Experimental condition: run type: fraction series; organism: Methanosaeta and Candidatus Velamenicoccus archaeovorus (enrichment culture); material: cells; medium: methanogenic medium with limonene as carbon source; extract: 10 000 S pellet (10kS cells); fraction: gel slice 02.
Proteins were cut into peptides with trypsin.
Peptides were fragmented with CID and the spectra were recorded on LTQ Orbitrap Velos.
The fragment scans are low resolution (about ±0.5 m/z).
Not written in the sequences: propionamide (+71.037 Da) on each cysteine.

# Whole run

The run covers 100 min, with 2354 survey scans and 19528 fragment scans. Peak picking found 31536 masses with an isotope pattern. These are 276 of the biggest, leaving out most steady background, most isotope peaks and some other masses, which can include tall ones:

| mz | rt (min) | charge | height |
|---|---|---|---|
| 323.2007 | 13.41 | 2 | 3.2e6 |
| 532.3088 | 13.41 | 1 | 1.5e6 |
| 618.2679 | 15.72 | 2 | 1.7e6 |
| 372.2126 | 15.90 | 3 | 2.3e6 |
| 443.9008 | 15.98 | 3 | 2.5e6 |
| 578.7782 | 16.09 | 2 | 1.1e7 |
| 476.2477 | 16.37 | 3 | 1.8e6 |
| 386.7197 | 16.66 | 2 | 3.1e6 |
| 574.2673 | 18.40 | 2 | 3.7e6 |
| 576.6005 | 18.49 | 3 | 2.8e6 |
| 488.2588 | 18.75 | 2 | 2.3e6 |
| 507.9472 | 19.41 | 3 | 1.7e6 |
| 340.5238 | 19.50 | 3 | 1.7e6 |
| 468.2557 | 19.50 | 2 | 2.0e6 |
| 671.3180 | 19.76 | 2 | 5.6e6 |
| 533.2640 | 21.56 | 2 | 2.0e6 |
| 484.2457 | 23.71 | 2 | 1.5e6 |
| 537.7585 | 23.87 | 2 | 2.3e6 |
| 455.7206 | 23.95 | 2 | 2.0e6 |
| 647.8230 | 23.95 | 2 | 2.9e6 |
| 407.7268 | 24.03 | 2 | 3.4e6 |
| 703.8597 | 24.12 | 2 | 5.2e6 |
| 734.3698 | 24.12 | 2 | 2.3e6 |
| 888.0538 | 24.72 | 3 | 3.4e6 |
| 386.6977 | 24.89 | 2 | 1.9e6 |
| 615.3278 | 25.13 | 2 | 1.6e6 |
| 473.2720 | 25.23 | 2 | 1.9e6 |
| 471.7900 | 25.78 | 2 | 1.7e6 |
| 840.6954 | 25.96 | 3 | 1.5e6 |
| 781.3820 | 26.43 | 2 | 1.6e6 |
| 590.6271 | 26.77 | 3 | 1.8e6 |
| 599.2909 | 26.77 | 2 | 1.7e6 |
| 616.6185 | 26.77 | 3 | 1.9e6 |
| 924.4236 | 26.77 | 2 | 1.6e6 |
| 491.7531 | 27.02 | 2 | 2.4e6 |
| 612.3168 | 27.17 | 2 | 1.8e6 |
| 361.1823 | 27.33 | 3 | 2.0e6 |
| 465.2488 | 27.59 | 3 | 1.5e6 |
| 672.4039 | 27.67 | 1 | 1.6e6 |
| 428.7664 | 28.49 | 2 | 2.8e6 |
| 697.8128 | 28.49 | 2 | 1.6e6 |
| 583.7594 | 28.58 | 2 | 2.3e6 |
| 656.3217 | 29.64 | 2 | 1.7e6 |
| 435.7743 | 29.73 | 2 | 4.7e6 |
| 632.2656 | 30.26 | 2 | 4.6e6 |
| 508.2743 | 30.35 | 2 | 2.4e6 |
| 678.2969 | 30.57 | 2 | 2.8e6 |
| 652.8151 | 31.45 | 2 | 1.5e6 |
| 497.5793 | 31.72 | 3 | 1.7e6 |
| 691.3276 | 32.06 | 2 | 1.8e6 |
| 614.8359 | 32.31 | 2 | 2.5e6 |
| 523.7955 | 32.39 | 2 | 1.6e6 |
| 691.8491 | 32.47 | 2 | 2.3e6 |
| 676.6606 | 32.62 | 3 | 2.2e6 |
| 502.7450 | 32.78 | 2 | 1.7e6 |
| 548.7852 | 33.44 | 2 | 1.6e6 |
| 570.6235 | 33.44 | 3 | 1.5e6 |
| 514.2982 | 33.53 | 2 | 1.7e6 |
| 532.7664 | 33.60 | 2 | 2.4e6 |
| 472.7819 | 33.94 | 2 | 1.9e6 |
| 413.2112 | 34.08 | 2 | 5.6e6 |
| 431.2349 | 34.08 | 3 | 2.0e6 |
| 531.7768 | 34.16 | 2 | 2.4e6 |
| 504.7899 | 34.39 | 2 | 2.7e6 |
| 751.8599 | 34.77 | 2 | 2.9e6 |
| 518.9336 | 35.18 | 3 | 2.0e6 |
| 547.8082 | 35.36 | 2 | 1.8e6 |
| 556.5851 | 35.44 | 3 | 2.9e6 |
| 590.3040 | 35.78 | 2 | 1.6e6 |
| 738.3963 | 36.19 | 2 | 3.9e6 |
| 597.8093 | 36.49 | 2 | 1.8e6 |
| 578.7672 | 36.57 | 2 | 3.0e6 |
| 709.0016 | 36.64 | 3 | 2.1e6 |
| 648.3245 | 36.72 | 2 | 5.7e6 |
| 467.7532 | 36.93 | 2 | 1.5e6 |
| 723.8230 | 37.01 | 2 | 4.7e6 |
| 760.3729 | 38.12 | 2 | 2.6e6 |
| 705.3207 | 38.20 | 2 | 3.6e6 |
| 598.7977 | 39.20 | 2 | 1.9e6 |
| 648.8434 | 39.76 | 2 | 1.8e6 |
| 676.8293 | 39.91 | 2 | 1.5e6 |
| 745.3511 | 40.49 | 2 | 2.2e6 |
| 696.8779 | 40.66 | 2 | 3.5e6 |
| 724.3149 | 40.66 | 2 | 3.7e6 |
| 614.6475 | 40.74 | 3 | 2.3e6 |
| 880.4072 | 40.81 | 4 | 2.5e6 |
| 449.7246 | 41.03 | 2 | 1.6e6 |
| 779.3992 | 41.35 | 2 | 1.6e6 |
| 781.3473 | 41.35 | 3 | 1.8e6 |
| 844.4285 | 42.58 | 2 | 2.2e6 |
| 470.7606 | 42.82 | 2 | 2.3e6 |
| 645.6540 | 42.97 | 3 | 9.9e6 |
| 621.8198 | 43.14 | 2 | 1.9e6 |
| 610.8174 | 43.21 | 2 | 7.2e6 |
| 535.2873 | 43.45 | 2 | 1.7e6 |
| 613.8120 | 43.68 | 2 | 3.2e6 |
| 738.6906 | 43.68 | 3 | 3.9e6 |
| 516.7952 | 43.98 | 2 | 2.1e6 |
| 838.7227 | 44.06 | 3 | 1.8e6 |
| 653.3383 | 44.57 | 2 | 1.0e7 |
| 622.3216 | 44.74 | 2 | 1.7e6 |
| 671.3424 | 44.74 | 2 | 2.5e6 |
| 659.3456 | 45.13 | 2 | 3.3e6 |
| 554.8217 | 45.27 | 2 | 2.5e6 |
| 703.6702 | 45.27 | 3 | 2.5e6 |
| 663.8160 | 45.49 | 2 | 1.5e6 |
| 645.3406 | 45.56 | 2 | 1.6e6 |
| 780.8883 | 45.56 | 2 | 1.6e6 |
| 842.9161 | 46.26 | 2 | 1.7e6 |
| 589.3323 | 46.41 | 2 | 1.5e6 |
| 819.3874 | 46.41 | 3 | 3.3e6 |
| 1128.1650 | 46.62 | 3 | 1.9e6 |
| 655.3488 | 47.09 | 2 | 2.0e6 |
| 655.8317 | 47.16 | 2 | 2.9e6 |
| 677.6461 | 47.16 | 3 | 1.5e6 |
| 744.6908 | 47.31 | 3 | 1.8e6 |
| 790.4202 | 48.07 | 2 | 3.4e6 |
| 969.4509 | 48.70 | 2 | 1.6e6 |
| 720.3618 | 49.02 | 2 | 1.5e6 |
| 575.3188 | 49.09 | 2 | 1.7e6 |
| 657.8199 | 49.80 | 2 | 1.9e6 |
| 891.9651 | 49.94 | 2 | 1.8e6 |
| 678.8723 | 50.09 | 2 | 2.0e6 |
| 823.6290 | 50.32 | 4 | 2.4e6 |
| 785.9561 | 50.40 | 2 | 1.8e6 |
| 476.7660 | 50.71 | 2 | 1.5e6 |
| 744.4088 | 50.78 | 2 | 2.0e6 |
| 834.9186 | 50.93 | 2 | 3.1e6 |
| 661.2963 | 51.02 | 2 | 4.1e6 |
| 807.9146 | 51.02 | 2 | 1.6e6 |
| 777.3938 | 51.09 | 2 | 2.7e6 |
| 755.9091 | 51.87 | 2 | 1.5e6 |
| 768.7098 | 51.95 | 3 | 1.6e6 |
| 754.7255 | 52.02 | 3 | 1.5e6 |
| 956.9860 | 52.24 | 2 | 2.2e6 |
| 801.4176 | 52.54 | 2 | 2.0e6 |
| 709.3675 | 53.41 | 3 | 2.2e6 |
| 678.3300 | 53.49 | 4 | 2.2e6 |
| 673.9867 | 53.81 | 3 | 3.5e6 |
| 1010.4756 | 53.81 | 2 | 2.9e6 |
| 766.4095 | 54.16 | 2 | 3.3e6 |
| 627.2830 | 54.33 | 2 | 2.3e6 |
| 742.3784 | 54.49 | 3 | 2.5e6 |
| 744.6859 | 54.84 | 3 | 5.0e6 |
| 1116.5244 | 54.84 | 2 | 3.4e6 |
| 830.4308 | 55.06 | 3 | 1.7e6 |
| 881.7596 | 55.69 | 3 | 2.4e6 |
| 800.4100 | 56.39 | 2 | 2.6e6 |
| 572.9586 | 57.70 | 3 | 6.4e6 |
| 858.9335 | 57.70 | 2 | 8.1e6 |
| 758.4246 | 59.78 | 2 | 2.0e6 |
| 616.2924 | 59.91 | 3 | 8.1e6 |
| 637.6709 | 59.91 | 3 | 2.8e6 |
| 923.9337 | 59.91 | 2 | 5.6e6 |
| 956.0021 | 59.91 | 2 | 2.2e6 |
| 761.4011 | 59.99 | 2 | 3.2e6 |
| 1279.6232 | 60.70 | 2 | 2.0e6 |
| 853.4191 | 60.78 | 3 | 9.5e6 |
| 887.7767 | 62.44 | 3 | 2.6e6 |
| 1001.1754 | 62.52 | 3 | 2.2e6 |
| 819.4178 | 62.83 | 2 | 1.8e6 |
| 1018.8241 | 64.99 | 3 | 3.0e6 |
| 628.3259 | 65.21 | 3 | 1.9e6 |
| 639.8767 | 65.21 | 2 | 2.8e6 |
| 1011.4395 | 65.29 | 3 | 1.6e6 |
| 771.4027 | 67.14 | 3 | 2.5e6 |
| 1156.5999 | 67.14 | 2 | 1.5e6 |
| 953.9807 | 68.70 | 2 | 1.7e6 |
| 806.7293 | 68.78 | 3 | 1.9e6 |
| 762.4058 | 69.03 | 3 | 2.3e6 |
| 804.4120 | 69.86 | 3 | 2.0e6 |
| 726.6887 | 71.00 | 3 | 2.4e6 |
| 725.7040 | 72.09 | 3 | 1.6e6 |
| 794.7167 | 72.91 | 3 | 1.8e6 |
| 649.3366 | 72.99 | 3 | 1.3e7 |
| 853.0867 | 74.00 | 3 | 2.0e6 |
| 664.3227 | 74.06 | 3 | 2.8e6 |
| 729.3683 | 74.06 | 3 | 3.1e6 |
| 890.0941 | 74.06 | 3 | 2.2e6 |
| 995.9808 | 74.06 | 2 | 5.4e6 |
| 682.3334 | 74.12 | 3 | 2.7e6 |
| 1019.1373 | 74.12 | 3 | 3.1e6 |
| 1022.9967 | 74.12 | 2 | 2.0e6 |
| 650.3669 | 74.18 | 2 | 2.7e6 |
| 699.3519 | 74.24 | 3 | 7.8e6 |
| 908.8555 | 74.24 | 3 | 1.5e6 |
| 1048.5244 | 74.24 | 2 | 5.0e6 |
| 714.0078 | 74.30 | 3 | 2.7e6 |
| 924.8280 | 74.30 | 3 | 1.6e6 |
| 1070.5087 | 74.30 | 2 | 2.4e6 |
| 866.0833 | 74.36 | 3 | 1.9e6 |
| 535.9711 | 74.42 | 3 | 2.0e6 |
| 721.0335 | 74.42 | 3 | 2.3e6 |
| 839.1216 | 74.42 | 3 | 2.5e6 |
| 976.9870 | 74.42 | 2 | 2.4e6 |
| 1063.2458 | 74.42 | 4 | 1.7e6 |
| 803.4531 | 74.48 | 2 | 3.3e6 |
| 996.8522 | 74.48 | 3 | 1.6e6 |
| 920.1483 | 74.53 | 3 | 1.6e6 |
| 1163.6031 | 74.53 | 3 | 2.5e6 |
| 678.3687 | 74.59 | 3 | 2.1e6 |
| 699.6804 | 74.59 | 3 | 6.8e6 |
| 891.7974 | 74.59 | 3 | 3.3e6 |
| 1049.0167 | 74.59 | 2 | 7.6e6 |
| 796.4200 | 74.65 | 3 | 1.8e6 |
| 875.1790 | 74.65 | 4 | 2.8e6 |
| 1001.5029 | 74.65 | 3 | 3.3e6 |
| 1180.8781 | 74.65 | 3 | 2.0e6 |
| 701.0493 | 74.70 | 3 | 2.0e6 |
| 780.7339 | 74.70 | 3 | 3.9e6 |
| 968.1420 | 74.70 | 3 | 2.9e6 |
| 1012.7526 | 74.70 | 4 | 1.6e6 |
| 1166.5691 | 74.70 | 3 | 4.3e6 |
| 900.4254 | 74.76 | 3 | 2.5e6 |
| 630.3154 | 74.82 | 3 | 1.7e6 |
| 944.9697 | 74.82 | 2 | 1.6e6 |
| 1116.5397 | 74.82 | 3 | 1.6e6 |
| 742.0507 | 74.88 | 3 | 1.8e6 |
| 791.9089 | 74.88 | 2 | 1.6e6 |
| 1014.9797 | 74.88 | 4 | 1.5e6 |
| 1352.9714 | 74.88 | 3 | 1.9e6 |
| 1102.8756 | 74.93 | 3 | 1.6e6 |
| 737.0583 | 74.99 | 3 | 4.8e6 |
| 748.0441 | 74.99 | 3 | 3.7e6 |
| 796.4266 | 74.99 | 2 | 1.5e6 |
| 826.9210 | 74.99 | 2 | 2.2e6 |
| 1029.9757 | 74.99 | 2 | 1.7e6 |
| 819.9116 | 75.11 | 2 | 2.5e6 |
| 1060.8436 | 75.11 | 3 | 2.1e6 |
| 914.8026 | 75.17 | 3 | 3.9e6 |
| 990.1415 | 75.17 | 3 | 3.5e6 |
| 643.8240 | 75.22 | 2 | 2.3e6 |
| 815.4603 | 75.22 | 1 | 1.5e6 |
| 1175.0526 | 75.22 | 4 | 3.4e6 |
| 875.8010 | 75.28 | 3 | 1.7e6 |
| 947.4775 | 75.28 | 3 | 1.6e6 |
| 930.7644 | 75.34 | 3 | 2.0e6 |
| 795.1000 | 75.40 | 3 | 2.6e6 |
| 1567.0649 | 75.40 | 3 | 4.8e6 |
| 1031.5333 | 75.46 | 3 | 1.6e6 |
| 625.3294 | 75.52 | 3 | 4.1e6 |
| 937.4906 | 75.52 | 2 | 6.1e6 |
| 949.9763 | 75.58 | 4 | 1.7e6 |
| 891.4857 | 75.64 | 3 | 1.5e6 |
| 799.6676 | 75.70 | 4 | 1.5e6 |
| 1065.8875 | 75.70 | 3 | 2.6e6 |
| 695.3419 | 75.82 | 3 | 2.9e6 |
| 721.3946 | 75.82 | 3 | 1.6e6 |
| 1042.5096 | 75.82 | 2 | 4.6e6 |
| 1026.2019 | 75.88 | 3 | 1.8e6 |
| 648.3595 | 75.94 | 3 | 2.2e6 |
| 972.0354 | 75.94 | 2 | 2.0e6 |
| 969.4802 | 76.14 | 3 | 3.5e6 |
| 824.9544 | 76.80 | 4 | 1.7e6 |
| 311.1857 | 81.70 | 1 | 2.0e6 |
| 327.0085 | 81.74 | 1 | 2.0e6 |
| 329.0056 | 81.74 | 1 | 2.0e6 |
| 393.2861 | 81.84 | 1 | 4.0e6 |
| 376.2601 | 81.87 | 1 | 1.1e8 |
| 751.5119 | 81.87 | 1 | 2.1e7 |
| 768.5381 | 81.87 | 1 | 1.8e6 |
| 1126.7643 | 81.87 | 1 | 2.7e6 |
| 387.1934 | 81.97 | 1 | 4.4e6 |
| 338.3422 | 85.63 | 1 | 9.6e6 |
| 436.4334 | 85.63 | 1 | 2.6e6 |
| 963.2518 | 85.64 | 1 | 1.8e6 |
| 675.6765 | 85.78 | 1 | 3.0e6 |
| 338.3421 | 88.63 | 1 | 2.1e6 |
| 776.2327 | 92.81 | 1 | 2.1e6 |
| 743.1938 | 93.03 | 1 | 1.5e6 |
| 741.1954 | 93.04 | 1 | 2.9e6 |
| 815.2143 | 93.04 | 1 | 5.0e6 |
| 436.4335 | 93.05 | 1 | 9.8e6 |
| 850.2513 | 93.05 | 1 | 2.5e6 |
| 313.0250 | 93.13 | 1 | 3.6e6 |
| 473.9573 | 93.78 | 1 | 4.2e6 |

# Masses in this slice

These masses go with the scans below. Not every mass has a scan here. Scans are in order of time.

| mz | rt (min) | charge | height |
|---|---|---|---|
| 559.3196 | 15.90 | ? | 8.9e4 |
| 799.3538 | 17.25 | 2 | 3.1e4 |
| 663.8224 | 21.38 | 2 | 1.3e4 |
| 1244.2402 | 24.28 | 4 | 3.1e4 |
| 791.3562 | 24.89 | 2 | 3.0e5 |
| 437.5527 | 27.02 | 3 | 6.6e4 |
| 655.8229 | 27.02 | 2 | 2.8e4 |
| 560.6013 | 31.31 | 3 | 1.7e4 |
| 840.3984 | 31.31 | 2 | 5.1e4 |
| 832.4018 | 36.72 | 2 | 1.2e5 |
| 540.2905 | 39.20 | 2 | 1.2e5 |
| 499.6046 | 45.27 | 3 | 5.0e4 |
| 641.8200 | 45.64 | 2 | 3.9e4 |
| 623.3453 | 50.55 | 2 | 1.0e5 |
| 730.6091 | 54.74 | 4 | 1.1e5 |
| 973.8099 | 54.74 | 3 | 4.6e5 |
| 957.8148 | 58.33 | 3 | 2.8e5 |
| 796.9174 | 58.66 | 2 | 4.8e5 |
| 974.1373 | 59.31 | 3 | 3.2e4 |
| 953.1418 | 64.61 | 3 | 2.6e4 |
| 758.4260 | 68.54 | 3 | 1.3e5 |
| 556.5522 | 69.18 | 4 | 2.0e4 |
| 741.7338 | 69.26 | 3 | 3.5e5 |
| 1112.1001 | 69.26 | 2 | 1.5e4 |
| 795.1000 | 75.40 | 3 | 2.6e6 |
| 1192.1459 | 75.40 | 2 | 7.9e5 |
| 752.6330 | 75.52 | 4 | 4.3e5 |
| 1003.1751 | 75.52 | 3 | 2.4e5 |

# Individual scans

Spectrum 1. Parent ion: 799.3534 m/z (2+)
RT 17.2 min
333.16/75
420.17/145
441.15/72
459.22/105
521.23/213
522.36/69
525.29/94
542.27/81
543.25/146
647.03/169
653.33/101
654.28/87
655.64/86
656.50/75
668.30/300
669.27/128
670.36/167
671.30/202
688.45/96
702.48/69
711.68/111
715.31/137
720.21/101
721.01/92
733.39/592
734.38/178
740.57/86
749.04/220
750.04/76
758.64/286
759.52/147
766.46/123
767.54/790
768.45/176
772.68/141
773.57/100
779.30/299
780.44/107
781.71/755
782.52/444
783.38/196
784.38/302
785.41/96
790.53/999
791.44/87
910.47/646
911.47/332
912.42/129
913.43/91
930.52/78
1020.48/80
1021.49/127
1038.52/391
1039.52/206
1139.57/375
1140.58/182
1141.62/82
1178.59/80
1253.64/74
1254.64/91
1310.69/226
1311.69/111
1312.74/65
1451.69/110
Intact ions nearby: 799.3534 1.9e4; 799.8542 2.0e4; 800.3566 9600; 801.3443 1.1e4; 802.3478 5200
Matched peaks: y3 +ADK at 333.16; y4 +S at 420.17; y5 +T at 521.23; y6 +M[+15.9949] at 668.30; y8 +IE at 910.47; y9 +Q at 1038.52; y10 +T at 1139.57; y11 +N at 1253.64; y12 +G at 1310.69; y14++ +GE at 749.04; b5 at 459.22; b7 +TQ at 688.45; b9 +IE at 930.52; b11 +M[+15.9949]T at 1178.59; b14 +SAD at 1451.69; y9-H2O at 1020.48; y9-NH3 at 1021.49; b5-H2O at 441.15; b6-H2O at 542.27; b6-NH3 at 543.25; b7-H2O at 670.36; b7-NH3 at 671.30; b8-NH3 at 784.38; p-H2O++ at 790.53; y5 isotope at 522.36; y6 isotope at 669.27; b8-NH3 isotope at 785.41; y8 isotope at 911.47; y9 isotope at 1039.52; y10 isotope at 1140.58; y12 isotope at 1311.69
Peptide: TGEGNTQIEM[+15.9949]TSADK
How sure: high

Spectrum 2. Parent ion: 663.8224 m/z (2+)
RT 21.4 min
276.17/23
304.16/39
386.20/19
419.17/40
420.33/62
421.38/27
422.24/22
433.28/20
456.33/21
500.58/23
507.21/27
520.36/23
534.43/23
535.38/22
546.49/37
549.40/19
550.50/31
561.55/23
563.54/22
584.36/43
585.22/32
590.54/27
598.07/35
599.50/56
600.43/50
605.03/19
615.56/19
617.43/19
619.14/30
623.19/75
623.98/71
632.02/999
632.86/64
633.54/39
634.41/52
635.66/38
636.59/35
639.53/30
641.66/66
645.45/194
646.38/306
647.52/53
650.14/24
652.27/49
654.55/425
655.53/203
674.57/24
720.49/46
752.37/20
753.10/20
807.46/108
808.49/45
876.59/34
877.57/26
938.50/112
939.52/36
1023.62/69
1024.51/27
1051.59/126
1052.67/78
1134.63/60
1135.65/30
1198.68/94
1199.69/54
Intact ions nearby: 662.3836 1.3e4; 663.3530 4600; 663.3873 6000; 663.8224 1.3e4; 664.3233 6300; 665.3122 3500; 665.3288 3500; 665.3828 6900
Matched peaks: y2 +ER at 304.16; y3 +E at 433.28; y4 +L at 546.49; y5 +S at 633.54; y6 +S at 720.49; y7 +S at 807.46; y8 +M at 938.50; y9 +I at 1051.59; y10 +M[+15.9949] at 1198.68; b2 +KM[+15.9949] at 276.17; b4 +IM at 520.36; b9 at 1023.62; b8-H2O at 876.59; b10-H2O at 1134.63; p-H2O++ at 654.55; y7 isotope at 808.49; y8 isotope at 939.52; b9 isotope at 1024.51; y9 isotope at 1052.67; y10 isotope at 1199.69
Peptide: KM[+15.9949]IMSSSLEER
How sure: high

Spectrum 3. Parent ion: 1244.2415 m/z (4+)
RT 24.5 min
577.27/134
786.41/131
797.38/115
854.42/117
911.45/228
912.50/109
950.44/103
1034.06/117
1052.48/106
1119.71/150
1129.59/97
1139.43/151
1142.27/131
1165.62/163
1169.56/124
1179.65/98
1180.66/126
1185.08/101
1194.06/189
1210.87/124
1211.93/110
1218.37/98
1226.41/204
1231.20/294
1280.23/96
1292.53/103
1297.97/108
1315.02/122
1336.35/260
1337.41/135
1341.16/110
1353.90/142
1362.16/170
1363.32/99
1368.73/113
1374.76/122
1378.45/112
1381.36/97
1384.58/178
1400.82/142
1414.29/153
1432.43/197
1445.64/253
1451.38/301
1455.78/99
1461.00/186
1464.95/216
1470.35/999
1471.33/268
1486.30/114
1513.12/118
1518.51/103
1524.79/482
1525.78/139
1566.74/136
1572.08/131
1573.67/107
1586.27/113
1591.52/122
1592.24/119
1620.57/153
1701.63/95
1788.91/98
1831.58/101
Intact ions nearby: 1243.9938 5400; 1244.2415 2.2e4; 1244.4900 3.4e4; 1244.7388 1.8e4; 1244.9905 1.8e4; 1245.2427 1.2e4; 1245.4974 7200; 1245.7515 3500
Matched peaks: none
Peptide: no confident match

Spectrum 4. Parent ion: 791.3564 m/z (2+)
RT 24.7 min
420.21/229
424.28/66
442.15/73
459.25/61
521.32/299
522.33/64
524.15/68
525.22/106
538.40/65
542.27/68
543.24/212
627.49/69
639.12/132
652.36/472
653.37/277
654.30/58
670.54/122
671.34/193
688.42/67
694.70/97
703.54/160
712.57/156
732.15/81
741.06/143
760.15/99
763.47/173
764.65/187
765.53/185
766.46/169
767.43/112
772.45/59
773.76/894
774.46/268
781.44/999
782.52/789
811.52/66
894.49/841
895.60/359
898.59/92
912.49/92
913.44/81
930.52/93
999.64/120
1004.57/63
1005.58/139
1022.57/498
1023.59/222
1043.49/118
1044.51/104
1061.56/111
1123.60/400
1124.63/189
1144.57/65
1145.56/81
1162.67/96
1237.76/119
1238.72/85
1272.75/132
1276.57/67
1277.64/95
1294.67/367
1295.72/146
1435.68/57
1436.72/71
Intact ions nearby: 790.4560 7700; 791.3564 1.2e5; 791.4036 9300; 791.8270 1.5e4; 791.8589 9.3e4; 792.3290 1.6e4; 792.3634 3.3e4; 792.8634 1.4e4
Relative to scan 1, this peptide measures about 15.99 Da lighter. Recurring here: that scan's b5, b7, b9, y4 and y5. Shifted by that mass: scan 1's b11 to 1162.67, b14 to 1435.68, y6 to 652.36, y8 to 894.49, y9 to 1022.57.
Matched peaks: y4 at 420.21; y5 +T at 521.32; y6 +M at 652.36; y7 +E at 781.44; y8 +I at 894.49; y9 +Q at 1022.57; y10 +T at 1123.60; y11 +N at 1237.76; y12 +G at 1294.67; y13++ +E at 712.57; y14++ +G at 741.06; b5 at 459.25; b7 +TQ at 688.42; b9 +IE at 930.52; b10 +M at 1061.56; b11 +T at 1162.67; b14 +SAD at 1435.68; y9-H2O at 1004.57; y12-H2O at 1276.57; y12-NH3 at 1277.64; y13-H2O++ at 703.54; b5-NH3 at 442.15; b6-H2O at 542.27; b6-NH3 at 543.24; b7-NH3 at 671.34; b9-H2O at 912.49; b10-H2O at 1043.49; b11-H2O at 1144.57; b11-NH3 at 1145.56; y5 isotope at 522.33; y8 isotope at 895.60; y9 isotope at 1023.59; y10 isotope at 1124.63; y11 isotope at 1238.72; y12 isotope at 1295.72
Peptide: TGEGNTQIEMTSADK
How sure: high

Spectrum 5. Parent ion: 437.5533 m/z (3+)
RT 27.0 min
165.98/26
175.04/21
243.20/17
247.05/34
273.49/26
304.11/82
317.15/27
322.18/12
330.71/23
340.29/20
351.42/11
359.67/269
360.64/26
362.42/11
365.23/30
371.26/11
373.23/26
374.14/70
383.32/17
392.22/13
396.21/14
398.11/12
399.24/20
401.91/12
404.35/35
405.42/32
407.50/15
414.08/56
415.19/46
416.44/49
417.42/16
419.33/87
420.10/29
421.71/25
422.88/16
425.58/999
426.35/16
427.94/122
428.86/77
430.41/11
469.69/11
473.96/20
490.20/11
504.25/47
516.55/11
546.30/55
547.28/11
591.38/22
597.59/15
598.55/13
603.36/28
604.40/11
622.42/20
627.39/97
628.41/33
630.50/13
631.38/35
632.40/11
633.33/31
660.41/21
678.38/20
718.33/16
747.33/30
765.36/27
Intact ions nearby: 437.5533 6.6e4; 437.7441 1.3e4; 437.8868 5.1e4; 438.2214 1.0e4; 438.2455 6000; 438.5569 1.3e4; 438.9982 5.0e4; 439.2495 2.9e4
Against scan 2, this peptide measures about 15.99 Da lighter. The peaks in common include scan 2's y2, y4 and y5.
Matched peaks: y1 +R at 175.04; y2 +E at 304.11; y4 +LE at 546.30; y5 +S at 633.33; y5++ at 317.15; y7++ +SS at 404.35; b3 +KMI at 373.23; b5 +MS at 591.38; b6 +S at 678.38; b7 +S at 765.36; b7-H2O at 747.33; y4 isotope at 547.28
Peptide: KMIMSSSLEER
How sure: high

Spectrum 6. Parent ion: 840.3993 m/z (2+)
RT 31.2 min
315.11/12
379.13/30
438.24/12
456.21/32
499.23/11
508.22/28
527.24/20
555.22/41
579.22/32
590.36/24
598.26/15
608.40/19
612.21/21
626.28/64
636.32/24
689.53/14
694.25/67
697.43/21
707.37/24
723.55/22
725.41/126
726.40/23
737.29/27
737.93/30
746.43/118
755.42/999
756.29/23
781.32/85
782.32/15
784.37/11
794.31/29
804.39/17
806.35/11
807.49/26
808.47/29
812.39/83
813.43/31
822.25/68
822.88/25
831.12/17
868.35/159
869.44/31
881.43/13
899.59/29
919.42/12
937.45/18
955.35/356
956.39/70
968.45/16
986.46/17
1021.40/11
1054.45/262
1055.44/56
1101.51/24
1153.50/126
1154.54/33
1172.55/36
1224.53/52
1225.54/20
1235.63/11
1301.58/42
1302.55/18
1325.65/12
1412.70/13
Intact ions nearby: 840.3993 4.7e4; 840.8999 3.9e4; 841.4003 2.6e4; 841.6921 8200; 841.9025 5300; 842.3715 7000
Matched peaks: y3 +GM[+15.9949]R at 379.13; y4 +E at 508.22; y5 +A at 579.22; y6 +D at 694.25; y7 +S at 781.32; y8 +S at 868.35; y9 +S at 955.35; y10 +V at 1054.45; y11 +V at 1153.50; y12 +A at 1224.53; y15++ +PST at 755.42; b5 at 456.21; b6 +A at 527.24; b7 +V at 626.28; b8 +V at 725.41; b9 +S at 812.39; b10 +S at 899.59; b11 +S at 986.46; b12 +D at 1101.51; b13 +A at 1172.55; b14 +E at 1301.58; y15-H2O++ at 746.43; b5-H2O at 438.24; b8-H2O at 707.37; b10-H2O at 881.43; b11-H2O at 968.45; a8 at 697.43; b8 isotope at 726.40; y7 isotope at 782.32; b9 isotope at 813.43; y8 isotope at 869.44; y9 isotope at 956.39; y10 isotope at 1055.44; y12 isotope at 1225.54; b14 isotope at 1302.55
Peptide: GIPSTAVVSSSDAEGM[+15.9949]R
How sure: high

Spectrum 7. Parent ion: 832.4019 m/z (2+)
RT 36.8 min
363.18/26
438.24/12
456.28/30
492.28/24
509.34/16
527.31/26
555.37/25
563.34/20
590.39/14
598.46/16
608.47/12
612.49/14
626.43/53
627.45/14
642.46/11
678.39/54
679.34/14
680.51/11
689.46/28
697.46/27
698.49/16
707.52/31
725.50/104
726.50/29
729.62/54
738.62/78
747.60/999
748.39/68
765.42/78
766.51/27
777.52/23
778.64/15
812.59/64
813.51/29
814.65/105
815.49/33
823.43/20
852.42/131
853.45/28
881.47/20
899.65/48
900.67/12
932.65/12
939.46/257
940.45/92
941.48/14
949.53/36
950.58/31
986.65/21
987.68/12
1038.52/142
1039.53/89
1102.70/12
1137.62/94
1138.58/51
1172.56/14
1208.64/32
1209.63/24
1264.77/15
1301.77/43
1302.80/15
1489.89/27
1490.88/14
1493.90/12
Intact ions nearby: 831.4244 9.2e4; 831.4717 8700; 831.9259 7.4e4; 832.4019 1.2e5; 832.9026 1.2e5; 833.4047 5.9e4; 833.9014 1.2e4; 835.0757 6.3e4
Against scan 6, the neutral mass is about 15.99 Da lighter. The peaks in common include scan 6's b5, b6, b7, b8, b9, b10, b11 and b14. Shifted by that mass: that scan's y3 to 363.18, y4 to 492.28, y5 to 563.34, y6 to 678.39, y7 to 765.42.
Matched peaks: y3 +GMR at 363.18; y4 +E at 492.28; y5 +A at 563.34; y6 +D at 678.39; y7 +S at 765.42; y8 +S at 852.42; y9 +S at 939.46; y10 +V at 1038.52; y11 +V at 1137.62; y12 +A at 1208.64; y15++ +PST at 747.60; b5 at 456.28; b6 +A at 527.31; b7 +V at 626.43; b8 +V at 725.50; b9 +S at 812.59; b10 +S at 899.65; b11 +S at 986.65; b14 +DAE at 1301.77; b16 +GM at 1489.89; b6-H2O at 509.34; b7-H2O at 608.47; b8-H2O at 707.52; a8 at 697.46; p-H2O++ at 823.43; b7 isotope at 627.45; y6 isotope at 679.34; b8 isotope at 726.50; y7 isotope at 766.51; b9 isotope at 813.51; y8 isotope at 853.45; b10 isotope at 900.67; y9 isotope at 940.45; b11 isotope at 987.68; y10 isotope at 1039.53; y11 isotope at 1138.58; y12 isotope at 1209.63; b14 isotope at 1302.80; b16 isotope at 1490.88
Peptide: GIPSTAVVSSSDAEGMR
How sure: high

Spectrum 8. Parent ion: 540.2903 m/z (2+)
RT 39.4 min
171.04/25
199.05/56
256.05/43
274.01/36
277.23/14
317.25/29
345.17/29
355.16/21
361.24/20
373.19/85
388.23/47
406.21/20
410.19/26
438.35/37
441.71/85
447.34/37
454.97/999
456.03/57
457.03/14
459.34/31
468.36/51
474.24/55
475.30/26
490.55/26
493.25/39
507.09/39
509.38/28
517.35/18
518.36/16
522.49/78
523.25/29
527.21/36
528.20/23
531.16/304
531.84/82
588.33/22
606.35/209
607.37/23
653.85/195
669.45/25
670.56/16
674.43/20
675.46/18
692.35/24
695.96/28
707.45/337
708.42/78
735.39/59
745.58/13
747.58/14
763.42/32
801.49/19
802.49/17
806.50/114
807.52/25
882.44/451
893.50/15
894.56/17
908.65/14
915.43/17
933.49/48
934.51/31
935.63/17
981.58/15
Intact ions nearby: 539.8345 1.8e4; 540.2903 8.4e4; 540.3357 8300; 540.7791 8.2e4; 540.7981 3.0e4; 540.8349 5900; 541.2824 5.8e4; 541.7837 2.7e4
Matched peaks: y3 +GIK at 317.25; y4 +A at 388.23; y6 +AF at 606.35; y7 +T at 707.45; y8 +V at 806.50; y9++ +E at 468.36; b3 +GSE at 274.01; b4 +V at 373.19; b5 +T at 474.24; b7 +AF at 692.35; b8 +A at 763.42; b10 +GI at 933.49; y6-H2O at 588.33; b3-H2O at 256.05; b4-H2O at 355.16; b6-H2O at 527.21; b10-H2O at 915.43; a4 at 345.17; a8 at 735.39; p-H2O++ at 531.16; y6 isotope at 607.37; y7 isotope at 708.42; y8 isotope at 807.52; b10 isotope at 934.51
Peptide: GSEVTAFAGIK
How sure: high

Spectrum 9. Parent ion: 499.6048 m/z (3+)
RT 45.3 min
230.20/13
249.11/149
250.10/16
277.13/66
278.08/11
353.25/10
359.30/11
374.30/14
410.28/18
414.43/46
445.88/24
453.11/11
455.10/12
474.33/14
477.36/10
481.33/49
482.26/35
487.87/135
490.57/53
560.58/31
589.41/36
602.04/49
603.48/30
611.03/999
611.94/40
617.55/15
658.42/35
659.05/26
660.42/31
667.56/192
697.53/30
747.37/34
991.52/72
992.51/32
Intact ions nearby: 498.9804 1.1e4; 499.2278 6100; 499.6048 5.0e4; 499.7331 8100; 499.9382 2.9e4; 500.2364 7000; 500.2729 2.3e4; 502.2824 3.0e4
Matched peaks: y5 at 589.41; y6 +A at 660.42; y7 +S at 747.37; y9 +PF at 991.52; y10++ +K at 560.58; y11++ +T at 611.03; y12++ +L at 667.56; b2 +YL at 277.13; b5 +TKP at 603.48; y11-H2O++ at 602.04; y12-H2O++ at 658.42; b8-H2O++ at 445.88; a2 at 249.11; y9 isotope at 992.51
Peptide: YLTKPFSADDLVK
How sure: high

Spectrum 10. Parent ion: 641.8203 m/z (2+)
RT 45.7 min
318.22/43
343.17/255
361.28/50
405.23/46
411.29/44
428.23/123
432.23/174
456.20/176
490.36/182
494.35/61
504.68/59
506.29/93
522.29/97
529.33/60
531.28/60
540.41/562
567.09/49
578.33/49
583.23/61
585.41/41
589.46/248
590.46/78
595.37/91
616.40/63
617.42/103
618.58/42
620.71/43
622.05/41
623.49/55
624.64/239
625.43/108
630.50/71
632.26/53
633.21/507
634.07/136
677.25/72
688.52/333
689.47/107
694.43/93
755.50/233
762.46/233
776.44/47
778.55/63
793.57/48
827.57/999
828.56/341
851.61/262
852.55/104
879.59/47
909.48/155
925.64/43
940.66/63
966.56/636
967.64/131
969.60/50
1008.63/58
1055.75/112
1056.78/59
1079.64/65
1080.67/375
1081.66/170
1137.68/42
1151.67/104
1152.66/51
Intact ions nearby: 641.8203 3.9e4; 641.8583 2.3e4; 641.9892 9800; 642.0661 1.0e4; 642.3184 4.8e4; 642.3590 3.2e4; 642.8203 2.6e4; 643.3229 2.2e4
Matched peaks: y3 +LTK at 361.28; y4 +E at 490.36; y5 +V at 589.46; y6 +V at 688.52; y7 +Y at 851.61; y8 +D at 966.56; y9 +N at 1080.67; y10 +A at 1151.67; b4 at 432.23; b5 +Y at 595.37; b6 +V at 694.43; b7 +V at 793.57; b5-NH3 at 578.33; b6-NH3 at 677.25; b7-NH3 at 776.44; p-H2O++ at 633.21; y5 isotope at 590.46; y6 isotope at 689.47; y7 isotope at 852.55; y8 isotope at 967.64; y9 isotope at 1081.66; y10 isotope at 1152.66
Peptide: MANDYVVELTK
How sure: high

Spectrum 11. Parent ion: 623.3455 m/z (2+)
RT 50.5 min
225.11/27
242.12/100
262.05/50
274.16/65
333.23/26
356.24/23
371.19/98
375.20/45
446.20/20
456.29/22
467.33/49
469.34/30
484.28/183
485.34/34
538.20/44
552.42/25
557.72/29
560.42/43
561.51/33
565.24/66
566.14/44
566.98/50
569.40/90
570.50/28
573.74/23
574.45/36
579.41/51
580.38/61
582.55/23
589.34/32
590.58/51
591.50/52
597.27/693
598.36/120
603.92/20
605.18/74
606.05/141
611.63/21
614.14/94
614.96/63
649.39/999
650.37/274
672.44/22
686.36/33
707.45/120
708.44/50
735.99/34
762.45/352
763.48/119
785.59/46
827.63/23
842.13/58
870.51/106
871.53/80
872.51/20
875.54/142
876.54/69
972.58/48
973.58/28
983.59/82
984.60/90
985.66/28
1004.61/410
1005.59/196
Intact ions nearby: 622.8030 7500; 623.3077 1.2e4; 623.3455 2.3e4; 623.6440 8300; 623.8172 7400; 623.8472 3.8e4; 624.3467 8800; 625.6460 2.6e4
Matched peaks: y2 +VR at 274.16; y4 +YD at 552.42; y5 +P at 649.39; y6 +L at 762.45; y7 +L at 875.54; y8 +E at 1004.61; b2 +LQ at 242.12; b3 +E at 371.19; b4 +L at 484.28; b5 +L at 597.27; b8 +PYD at 972.58; b2-NH3 at 225.11; b4-NH3 at 467.33; b5-H2O at 579.41; b5-NH3 at 580.38; a4 at 456.29; a5 at 569.40; p-H2O++ at 614.14; b4 isotope at 485.34; b5 isotope at 598.36; y5 isotope at 650.37; y6 isotope at 763.48; y7 isotope at 876.54; b8 isotope at 973.58; y8 isotope at 1005.59
Peptide: LQELLPYDVR
How sure: high

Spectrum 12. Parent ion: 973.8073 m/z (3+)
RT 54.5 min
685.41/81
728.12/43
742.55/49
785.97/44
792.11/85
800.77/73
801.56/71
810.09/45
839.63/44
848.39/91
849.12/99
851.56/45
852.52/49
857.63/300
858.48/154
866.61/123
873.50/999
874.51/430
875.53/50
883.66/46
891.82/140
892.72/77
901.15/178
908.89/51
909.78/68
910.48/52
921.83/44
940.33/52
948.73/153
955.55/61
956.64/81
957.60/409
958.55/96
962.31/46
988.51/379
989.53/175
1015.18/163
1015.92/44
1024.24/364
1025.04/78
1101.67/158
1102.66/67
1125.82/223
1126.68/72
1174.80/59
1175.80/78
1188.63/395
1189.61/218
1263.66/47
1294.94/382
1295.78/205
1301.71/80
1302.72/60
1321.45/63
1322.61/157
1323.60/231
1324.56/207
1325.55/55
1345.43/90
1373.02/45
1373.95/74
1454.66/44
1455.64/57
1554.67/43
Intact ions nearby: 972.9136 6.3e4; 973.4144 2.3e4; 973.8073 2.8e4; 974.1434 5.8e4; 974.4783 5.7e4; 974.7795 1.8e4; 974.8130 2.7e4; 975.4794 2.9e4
Matched peaks: y9 at 873.50; y10 +D at 988.51; y11 +L at 1101.67; y12 +S at 1188.63; y13 +I at 1301.71; y21++ at 1125.82; y26++ at 1345.43; b19++ at 1024.24; b26++ at 1323.60; b17-H2O++ at 901.15; b18-H2O++ at 957.60; b19-H2O++ at 1015.18; y17++ or b16++ at 866.61; y25++ or b25++ at 1294.94; y9 isotope at 874.51; y10 isotope at 989.53; y11 isotope at 1102.66; y12 isotope at 1189.61
Peptide: TETPAAVSYHMNNTTISLDPSSSIAGVR
How sure: fairly high

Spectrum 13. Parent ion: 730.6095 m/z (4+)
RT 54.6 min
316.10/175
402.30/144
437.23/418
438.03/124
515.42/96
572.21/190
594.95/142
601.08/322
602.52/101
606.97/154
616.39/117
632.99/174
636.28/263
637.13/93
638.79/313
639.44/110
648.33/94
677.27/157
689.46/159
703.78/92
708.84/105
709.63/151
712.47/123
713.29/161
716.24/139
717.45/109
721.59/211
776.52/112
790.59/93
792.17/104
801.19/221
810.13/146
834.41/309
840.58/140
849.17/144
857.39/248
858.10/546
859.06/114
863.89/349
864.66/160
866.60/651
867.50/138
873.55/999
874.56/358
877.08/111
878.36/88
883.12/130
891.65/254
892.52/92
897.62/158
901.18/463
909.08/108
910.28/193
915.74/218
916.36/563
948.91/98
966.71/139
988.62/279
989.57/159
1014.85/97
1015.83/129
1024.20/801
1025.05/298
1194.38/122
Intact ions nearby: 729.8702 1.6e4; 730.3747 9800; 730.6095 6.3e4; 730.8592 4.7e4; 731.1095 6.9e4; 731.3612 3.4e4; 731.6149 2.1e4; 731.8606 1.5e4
The same neutral mass as scan 12, in a different charge state and at about the same time. Shared peaks include that scan's b19++, y9 and y10.
Matched peaks: y4 at 402.30; y5 +I at 515.42; y6 +S at 602.52; y7 +S at 689.46; y8 +S at 776.52; y9 +P at 873.55; y9++ at 437.23; y10 +D at 988.62; b13++ at 708.84; b17++ at 910.28; b18++ +L at 966.71; b19++ +D at 1024.20; b17-H2O++ at 901.18; b11++ or y12++ at 594.95; y17++ or b16++ at 866.60; y9 isotope at 874.56; y10 isotope at 989.57
Peptide: TETPAAVSYHMNNTTISLDPSSSIAGVR
How sure: high

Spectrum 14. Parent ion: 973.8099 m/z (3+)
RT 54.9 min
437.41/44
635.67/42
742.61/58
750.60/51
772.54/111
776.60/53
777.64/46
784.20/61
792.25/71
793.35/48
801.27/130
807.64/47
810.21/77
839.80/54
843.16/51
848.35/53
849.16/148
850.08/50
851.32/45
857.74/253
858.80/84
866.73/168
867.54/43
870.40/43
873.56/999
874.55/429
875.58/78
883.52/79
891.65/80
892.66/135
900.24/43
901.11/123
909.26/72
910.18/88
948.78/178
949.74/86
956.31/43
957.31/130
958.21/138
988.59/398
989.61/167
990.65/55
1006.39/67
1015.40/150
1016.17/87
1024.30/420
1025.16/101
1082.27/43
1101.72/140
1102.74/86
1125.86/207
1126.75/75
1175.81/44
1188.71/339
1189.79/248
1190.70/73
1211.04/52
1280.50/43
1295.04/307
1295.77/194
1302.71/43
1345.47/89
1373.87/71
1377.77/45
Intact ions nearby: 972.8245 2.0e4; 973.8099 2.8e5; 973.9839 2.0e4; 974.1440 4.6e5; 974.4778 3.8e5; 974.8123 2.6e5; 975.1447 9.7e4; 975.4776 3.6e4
Same neutral mass as scan 13, at another charge and at about the same time. Recurring here: scan 13's b17++, b19++, y8, y9, y9++ and y10.
Matched peaks: y8 at 776.60; y9 +P at 873.56; y9++ at 437.41; y10 +D at 988.59; y11 +L at 1101.72; y12 +S at 1188.71; y20++ at 1082.27; y21++ +S at 1125.86; y26++ at 1345.47; b12 at 1302.71; b17++ at 910.18; b19++ +LD at 1024.30; b17-H2O++ at 901.11; y17++ or b16++ at 866.73; y25++ or b25++ at 1295.04; y9 isotope at 874.55; y10 isotope at 989.61; y11 isotope at 1102.74; y12 isotope at 1189.79
Peptide: TETPAAVSYHMNNTTISLDPSSSIAGVR
How sure: fairly high

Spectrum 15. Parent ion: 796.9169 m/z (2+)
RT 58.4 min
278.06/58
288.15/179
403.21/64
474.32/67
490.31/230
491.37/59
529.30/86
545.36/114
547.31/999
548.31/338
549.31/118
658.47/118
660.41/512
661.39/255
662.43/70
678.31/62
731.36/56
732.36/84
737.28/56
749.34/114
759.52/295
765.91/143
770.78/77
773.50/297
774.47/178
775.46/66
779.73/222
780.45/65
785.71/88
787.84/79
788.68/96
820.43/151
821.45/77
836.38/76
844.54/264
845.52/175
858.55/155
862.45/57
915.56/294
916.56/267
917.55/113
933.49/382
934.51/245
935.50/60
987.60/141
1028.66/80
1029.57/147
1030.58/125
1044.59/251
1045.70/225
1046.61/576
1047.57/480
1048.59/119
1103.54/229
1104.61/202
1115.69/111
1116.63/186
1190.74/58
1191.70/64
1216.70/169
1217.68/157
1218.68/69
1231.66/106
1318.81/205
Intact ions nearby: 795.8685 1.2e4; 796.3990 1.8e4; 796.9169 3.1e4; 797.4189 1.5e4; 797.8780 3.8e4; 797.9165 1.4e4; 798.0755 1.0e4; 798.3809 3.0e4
Matched peaks: none
Peptide: no peptide assigned

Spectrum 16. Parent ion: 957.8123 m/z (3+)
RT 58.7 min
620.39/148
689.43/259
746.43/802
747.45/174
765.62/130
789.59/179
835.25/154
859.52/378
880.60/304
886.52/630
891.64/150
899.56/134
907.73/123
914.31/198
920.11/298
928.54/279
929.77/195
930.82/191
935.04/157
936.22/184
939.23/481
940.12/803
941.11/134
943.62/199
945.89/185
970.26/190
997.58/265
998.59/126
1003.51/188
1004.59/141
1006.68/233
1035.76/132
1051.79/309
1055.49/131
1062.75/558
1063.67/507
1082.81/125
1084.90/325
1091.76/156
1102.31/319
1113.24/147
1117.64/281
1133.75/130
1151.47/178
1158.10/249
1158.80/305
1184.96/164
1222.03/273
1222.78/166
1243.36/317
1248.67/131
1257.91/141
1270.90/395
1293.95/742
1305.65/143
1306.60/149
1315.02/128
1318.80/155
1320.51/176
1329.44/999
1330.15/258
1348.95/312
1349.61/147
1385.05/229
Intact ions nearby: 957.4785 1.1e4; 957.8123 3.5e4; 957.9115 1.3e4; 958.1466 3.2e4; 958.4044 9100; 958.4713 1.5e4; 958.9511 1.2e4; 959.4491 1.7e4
Matched peaks: y7 at 689.43; y8 +G at 746.43; y9 +L at 859.52; y19++ at 928.54; y22++ +VNV at 1084.90; y23++ +F at 1158.10; y24++ +Q at 1222.03; y25++ +A at 1257.91; y26++ +N at 1315.02; b17++ at 907.73; b19++ +VV at 1006.68; b21++ +LG at 1091.76; b23++ +GE at 1184.96; b25++ +AT at 1270.90; b27++ +GV at 1348.95; b9-H2O or b19-H2O++ at 997.58; y8 isotope at 747.45
Peptide: ELNAQFVNVESEHSAASVVLGGEATGVR picked at isotope +1
How sure: low
Could also be: ELNAQFVN[+0.9840]VESEHSAASVVLGGEATGVR (very low); ELN[+0.9840]AQFVNVESEHSAASVVLGGEATGVR (very low)

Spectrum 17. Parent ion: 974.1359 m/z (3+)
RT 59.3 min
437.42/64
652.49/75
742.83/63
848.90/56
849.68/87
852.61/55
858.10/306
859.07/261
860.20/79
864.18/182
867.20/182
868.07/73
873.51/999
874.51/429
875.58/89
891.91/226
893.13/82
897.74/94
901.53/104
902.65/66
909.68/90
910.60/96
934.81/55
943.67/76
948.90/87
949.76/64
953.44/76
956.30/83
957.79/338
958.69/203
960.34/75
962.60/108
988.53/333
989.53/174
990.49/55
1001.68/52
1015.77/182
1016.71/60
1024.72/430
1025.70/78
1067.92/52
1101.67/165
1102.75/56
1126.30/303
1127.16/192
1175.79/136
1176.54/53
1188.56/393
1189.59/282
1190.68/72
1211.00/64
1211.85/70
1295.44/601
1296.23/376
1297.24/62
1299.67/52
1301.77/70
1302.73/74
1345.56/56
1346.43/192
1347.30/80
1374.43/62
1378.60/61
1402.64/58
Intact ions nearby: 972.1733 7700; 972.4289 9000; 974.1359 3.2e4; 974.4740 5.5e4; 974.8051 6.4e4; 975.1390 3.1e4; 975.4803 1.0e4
Relative to scan 13, this peptide measures about 0.98 Da heavier. Recurring here: scan 13's b17++, y9, y9++ and y10.
Matched peaks: y9 at 873.51; y9++ at 437.42; y10 +D at 988.53; y11 +L at 1101.67; y13 +IS at 1301.77; y14 +T at 1402.64; y21++ at 1126.30; y22++ +V at 1175.79; y25+++ +PAA at 864.18; y26+++ +T at 897.74; b12 at 1302.73; b17++ at 910.60; b19++ +LD at 1024.72; b17-H2O++ at 901.53; b19-H2O++ at 1015.77; y17++ or b16++ at 867.20; b11 or y12 at 1188.56; y25++ or b25++ at 1295.44; y9 isotope at 874.51; y10 isotope at 989.53; y11 isotope at 1102.75
Peptide: TETPAAVSYHMNN[+0.9840]TTISLDPSSSIAGVR
How sure: low
Could also be: TETPAAVSYHMN[+0.9840]NTTISLDPSSSIAGVR (very low)
Same sequence; the site is what is uncertain.

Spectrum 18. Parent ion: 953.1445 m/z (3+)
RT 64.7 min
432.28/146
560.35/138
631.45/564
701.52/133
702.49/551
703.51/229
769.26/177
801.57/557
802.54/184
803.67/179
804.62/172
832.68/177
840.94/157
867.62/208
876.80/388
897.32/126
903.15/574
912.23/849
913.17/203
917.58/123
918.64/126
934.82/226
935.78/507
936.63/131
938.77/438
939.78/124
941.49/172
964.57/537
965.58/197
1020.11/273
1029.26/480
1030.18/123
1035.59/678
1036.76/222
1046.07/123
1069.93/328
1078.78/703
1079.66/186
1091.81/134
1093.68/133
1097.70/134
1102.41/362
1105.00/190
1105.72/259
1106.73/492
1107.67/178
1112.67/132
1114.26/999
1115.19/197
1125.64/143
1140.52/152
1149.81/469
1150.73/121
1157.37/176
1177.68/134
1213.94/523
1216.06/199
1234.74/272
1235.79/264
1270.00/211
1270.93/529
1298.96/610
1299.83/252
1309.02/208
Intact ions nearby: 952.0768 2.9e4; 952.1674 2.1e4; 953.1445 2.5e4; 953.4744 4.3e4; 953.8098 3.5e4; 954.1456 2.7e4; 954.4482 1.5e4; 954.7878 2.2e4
Matched peaks: y4 at 432.28; y5 +Q at 560.35; y6 +A at 631.45; y7 +A at 702.49; y8 +V at 801.57; y9 +Y at 964.57; y10 +A at 1035.59; y11 +A at 1106.73; y12 +A at 1177.68; y13 +G at 1234.74; y23++ at 1102.41; y26++ +WVQ at 1309.02; b17++ at 876.80; b18++ +A at 912.23; b20++ +AY at 1029.26; b21++ +V at 1078.78; b22++ +A at 1114.26; b23++ +A at 1149.81; b24++ +Q at 1213.94; b26++ +LG at 1298.96; b17-H2O++ at 867.62; b18-H2O++ at 903.15; b20-H2O++ at 1020.11; y7 isotope at 703.51; y8 isotope at 802.54; y9 isotope at 965.58; y10 isotope at 1036.76; y11 isotope at 1107.67; y13 isotope at 1235.79
Peptide: QLWVQPSSHDSGTSLGAAAYVAAQLGDK
How sure: high

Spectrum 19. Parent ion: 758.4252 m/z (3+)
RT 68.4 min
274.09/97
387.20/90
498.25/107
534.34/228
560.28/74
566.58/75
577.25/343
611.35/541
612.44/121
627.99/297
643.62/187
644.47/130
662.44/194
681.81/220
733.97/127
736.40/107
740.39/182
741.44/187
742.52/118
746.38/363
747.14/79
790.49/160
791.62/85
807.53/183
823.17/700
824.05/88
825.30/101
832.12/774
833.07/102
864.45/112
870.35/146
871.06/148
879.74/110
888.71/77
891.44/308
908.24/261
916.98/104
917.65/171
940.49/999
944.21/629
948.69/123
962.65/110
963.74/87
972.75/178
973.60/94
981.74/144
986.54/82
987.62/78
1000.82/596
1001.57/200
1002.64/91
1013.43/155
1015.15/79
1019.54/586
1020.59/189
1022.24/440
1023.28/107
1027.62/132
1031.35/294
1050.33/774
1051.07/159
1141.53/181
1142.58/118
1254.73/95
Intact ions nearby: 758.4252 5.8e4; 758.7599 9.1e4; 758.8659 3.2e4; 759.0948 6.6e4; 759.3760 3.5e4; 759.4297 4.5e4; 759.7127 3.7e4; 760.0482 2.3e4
Matched peaks: none
Peptide: unknown

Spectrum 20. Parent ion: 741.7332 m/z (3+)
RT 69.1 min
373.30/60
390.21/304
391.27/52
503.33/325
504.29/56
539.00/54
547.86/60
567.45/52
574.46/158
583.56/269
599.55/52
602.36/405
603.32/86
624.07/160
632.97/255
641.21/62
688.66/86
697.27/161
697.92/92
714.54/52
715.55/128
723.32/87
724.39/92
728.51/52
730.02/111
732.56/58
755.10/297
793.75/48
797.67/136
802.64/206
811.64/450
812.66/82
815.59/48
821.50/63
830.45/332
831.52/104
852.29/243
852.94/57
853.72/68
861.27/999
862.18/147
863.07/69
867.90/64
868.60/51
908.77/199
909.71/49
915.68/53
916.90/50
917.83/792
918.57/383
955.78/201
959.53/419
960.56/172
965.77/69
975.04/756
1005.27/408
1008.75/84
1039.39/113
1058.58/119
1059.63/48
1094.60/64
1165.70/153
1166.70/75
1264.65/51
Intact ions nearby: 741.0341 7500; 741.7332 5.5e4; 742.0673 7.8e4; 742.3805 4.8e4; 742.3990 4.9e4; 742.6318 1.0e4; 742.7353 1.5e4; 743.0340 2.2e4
Matched peaks: y3 +NEK at 390.21; y4 +L at 503.33; y5 +V at 602.36; y6 +I at 715.55; y7 +D at 830.45; y8 +E at 959.53; y9 +V at 1058.58; y17++ at 955.78; y18++ +V at 1005.27; b10 at 1094.60; b10++ at 547.86; b11 +A at 1165.70; b11++ at 583.56; b12 +V at 1264.65; b12++ at 632.97; b13++ +E at 697.27; b14++ +D at 755.10; b15++ +I at 811.64; b16++ +V at 861.27; b17++ +L at 917.83; b19++ +NE at 1039.39; b11-H2O++ at 574.46; b12-H2O++ at 624.07; b15-H2O++ at 802.64; y3 isotope at 391.27; y4 isotope at 504.29; y5 isotope at 603.32; y7 isotope at 831.52; y8 isotope at 960.56; y9 isotope at 1059.63; b11 isotope at 1166.70
Peptide: LTVSVTHINEAVEDIVLNEK
How sure: high

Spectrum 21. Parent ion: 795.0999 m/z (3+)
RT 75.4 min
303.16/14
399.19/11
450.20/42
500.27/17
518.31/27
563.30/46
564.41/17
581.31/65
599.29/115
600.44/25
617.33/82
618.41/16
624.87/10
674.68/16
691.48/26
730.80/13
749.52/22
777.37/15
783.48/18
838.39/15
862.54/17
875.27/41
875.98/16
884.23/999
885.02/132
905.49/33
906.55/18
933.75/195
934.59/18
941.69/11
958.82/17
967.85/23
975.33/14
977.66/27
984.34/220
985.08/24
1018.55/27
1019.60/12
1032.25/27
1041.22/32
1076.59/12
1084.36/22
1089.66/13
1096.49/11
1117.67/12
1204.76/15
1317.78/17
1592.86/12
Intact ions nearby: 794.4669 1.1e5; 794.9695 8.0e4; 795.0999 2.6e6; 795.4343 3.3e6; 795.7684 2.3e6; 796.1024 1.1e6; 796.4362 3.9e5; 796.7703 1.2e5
Matched peaks: y3 +FQR at 450.20; y4 +I at 563.30; y5 +Q at 691.48; y7 +DV at 905.49; y8 +I at 1018.55; y9 +V at 1117.67; y16++ at 884.23; y17++ +V at 933.75; y18++ +T at 984.34; y20++ +SL at 1084.36; b5 at 518.31; b6 +V at 617.33; b19++ at 967.85; y13-H2O++ at 749.52; b6-H2O at 599.29; y4 isotope at 564.41; b6-H2O isotope at 600.44; b6 isotope at 618.41; y7 isotope at 906.55; y8 isotope at 1019.60
Peptide: DTSLTVPPGIEGVVIDVQIFQR
How sure: high

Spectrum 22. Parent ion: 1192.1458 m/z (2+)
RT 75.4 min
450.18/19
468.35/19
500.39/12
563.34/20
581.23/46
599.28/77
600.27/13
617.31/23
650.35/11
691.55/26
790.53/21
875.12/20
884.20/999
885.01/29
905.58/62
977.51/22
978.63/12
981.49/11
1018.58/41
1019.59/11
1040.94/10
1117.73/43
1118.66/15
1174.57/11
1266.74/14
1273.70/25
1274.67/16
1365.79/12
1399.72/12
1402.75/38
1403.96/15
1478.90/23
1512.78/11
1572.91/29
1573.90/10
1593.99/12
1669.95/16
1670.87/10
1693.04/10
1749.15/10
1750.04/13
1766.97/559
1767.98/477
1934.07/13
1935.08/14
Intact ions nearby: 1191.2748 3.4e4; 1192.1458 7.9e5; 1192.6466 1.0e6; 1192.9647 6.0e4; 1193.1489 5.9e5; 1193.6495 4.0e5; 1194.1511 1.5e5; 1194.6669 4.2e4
The same neutral mass as scan 21, in a different charge state and at about the same time. Shared peaks include scan 21's b6, y4, y5, y7, y8, y9 and y16++.
Matched peaks: y4 at 563.34; y5 +Q at 691.55; y6 +V at 790.53; y7 +D at 905.58; y8 +I at 1018.58; y9 +V at 1117.73; y11 +GV at 1273.70; y12 +E at 1402.75; y14 +GI at 1572.91; y16 +PP at 1766.97; y16++ at 884.20; b6 at 617.31; b10 at 981.49; b15 at 1478.90; b19 at 1934.07; b6-H2O at 599.28; b6-H2O isotope at 600.27; y8 isotope at 1019.59; y9 isotope at 1118.66; y11 isotope at 1274.67; y14 isotope at 1573.90; y16 isotope at 1767.98; b19 isotope at 1935.08
Peptide: DTSLTVPPGIEGVVIDVQIFQR
How sure: high

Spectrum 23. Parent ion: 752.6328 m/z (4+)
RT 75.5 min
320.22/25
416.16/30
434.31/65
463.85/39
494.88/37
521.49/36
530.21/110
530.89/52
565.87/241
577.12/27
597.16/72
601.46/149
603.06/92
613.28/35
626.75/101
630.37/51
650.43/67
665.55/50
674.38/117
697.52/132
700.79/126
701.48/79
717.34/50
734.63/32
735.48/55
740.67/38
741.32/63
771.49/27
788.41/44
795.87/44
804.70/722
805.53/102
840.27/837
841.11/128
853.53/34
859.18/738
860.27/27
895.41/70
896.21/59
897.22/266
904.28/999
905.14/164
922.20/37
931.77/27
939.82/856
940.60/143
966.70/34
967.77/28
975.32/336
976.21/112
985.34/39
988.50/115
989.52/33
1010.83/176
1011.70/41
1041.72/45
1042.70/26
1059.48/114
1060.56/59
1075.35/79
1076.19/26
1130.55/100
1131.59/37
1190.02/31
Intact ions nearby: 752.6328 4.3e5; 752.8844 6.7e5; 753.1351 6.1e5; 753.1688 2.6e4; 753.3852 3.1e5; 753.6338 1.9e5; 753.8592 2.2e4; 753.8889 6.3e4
Matched peaks: y8++ at 463.85; y14++ at 804.70; y15++ +A at 840.27; y16++ +Q at 904.28; y16+++ at 603.06; y17++ +A at 939.82; y17+++ at 626.75; y18++ +A at 975.32; y19++ +A at 1010.83; y19+++ at 674.38; y25+++ at 859.18; y26+++ +N at 897.22; b3 +DGF at 320.22; b4 +N at 434.31; b6 +PV at 630.37; b7 +S at 717.34; b8 +A at 788.41; b10 +AE at 988.50; b11 +A at 1059.48; b12 +A at 1130.55; b12++ at 565.87; b13++ +A at 601.46; b15++ +QA at 700.79; b4-H2O at 416.16; b6-NH3 at 613.28; y6 or y12++ at 697.52; b10 isotope at 989.52; b11 isotope at 1060.56; b12 isotope at 1131.59
Peptide: DGFNPVSAAEAAAQADVIQILTQDHVQAK
How sure: high

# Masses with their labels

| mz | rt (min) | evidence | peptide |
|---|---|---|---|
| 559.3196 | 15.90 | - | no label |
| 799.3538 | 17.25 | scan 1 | TGEGNTQIEM[+15.9949]TSADK |
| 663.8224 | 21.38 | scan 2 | KM[+15.9949]IMSSSLEER |
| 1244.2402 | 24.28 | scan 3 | no label |
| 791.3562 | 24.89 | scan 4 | TGEGNTQIEMTSADK |
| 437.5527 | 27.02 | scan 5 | KMIMSSSLEER |
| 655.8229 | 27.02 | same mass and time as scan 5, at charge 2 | KMIMSSSLEER |
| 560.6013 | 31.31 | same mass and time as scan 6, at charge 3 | GIPSTAVVSSSDAEGM[+15.9949]R |
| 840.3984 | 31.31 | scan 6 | GIPSTAVVSSSDAEGM[+15.9949]R |
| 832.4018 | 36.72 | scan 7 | GIPSTAVVSSSDAEGMR |
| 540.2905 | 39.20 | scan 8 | GSEVTAFAGIK |
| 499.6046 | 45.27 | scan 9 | YLTKPFSADDLVK |
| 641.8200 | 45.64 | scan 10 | MANDYVVELTK |
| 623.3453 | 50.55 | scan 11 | LQELLPYDVR |
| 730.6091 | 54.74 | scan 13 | TETPAAVSYHMNNTTISLDPSSSIAGVR |
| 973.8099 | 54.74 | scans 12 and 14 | TETPAAVSYHMNNTTISLDPSSSIAGVR |
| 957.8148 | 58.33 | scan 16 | ELNAQFVNVESEHSAASVVLGGEATGVR picked at isotope +1 (only a guess) |
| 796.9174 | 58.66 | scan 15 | no label |
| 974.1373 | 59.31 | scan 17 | TETPAAVSYHMNN[+0.9840]TTISLDPSSSIAGVR (uncertain) |
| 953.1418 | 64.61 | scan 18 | QLWVQPSSHDSGTSLGAAAYVAAQLGDK |
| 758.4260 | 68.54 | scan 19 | no label |
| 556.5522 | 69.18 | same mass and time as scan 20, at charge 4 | LTVSVTHINEAVEDIVLNEK |
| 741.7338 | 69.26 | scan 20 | LTVSVTHINEAVEDIVLNEK |
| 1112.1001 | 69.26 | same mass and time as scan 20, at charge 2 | LTVSVTHINEAVEDIVLNEK |
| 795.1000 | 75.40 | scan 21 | DTSLTVPPGIEGVVIDVQIFQR |
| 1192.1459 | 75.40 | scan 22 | DTSLTVPPGIEGVVIDVQIFQR |
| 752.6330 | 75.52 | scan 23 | DGFNPVSAAEAAAQADVIQILTQDHVQAK |
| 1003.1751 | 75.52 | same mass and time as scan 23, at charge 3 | DGFNPVSAAEAAAQADVIQILTQDHVQAK |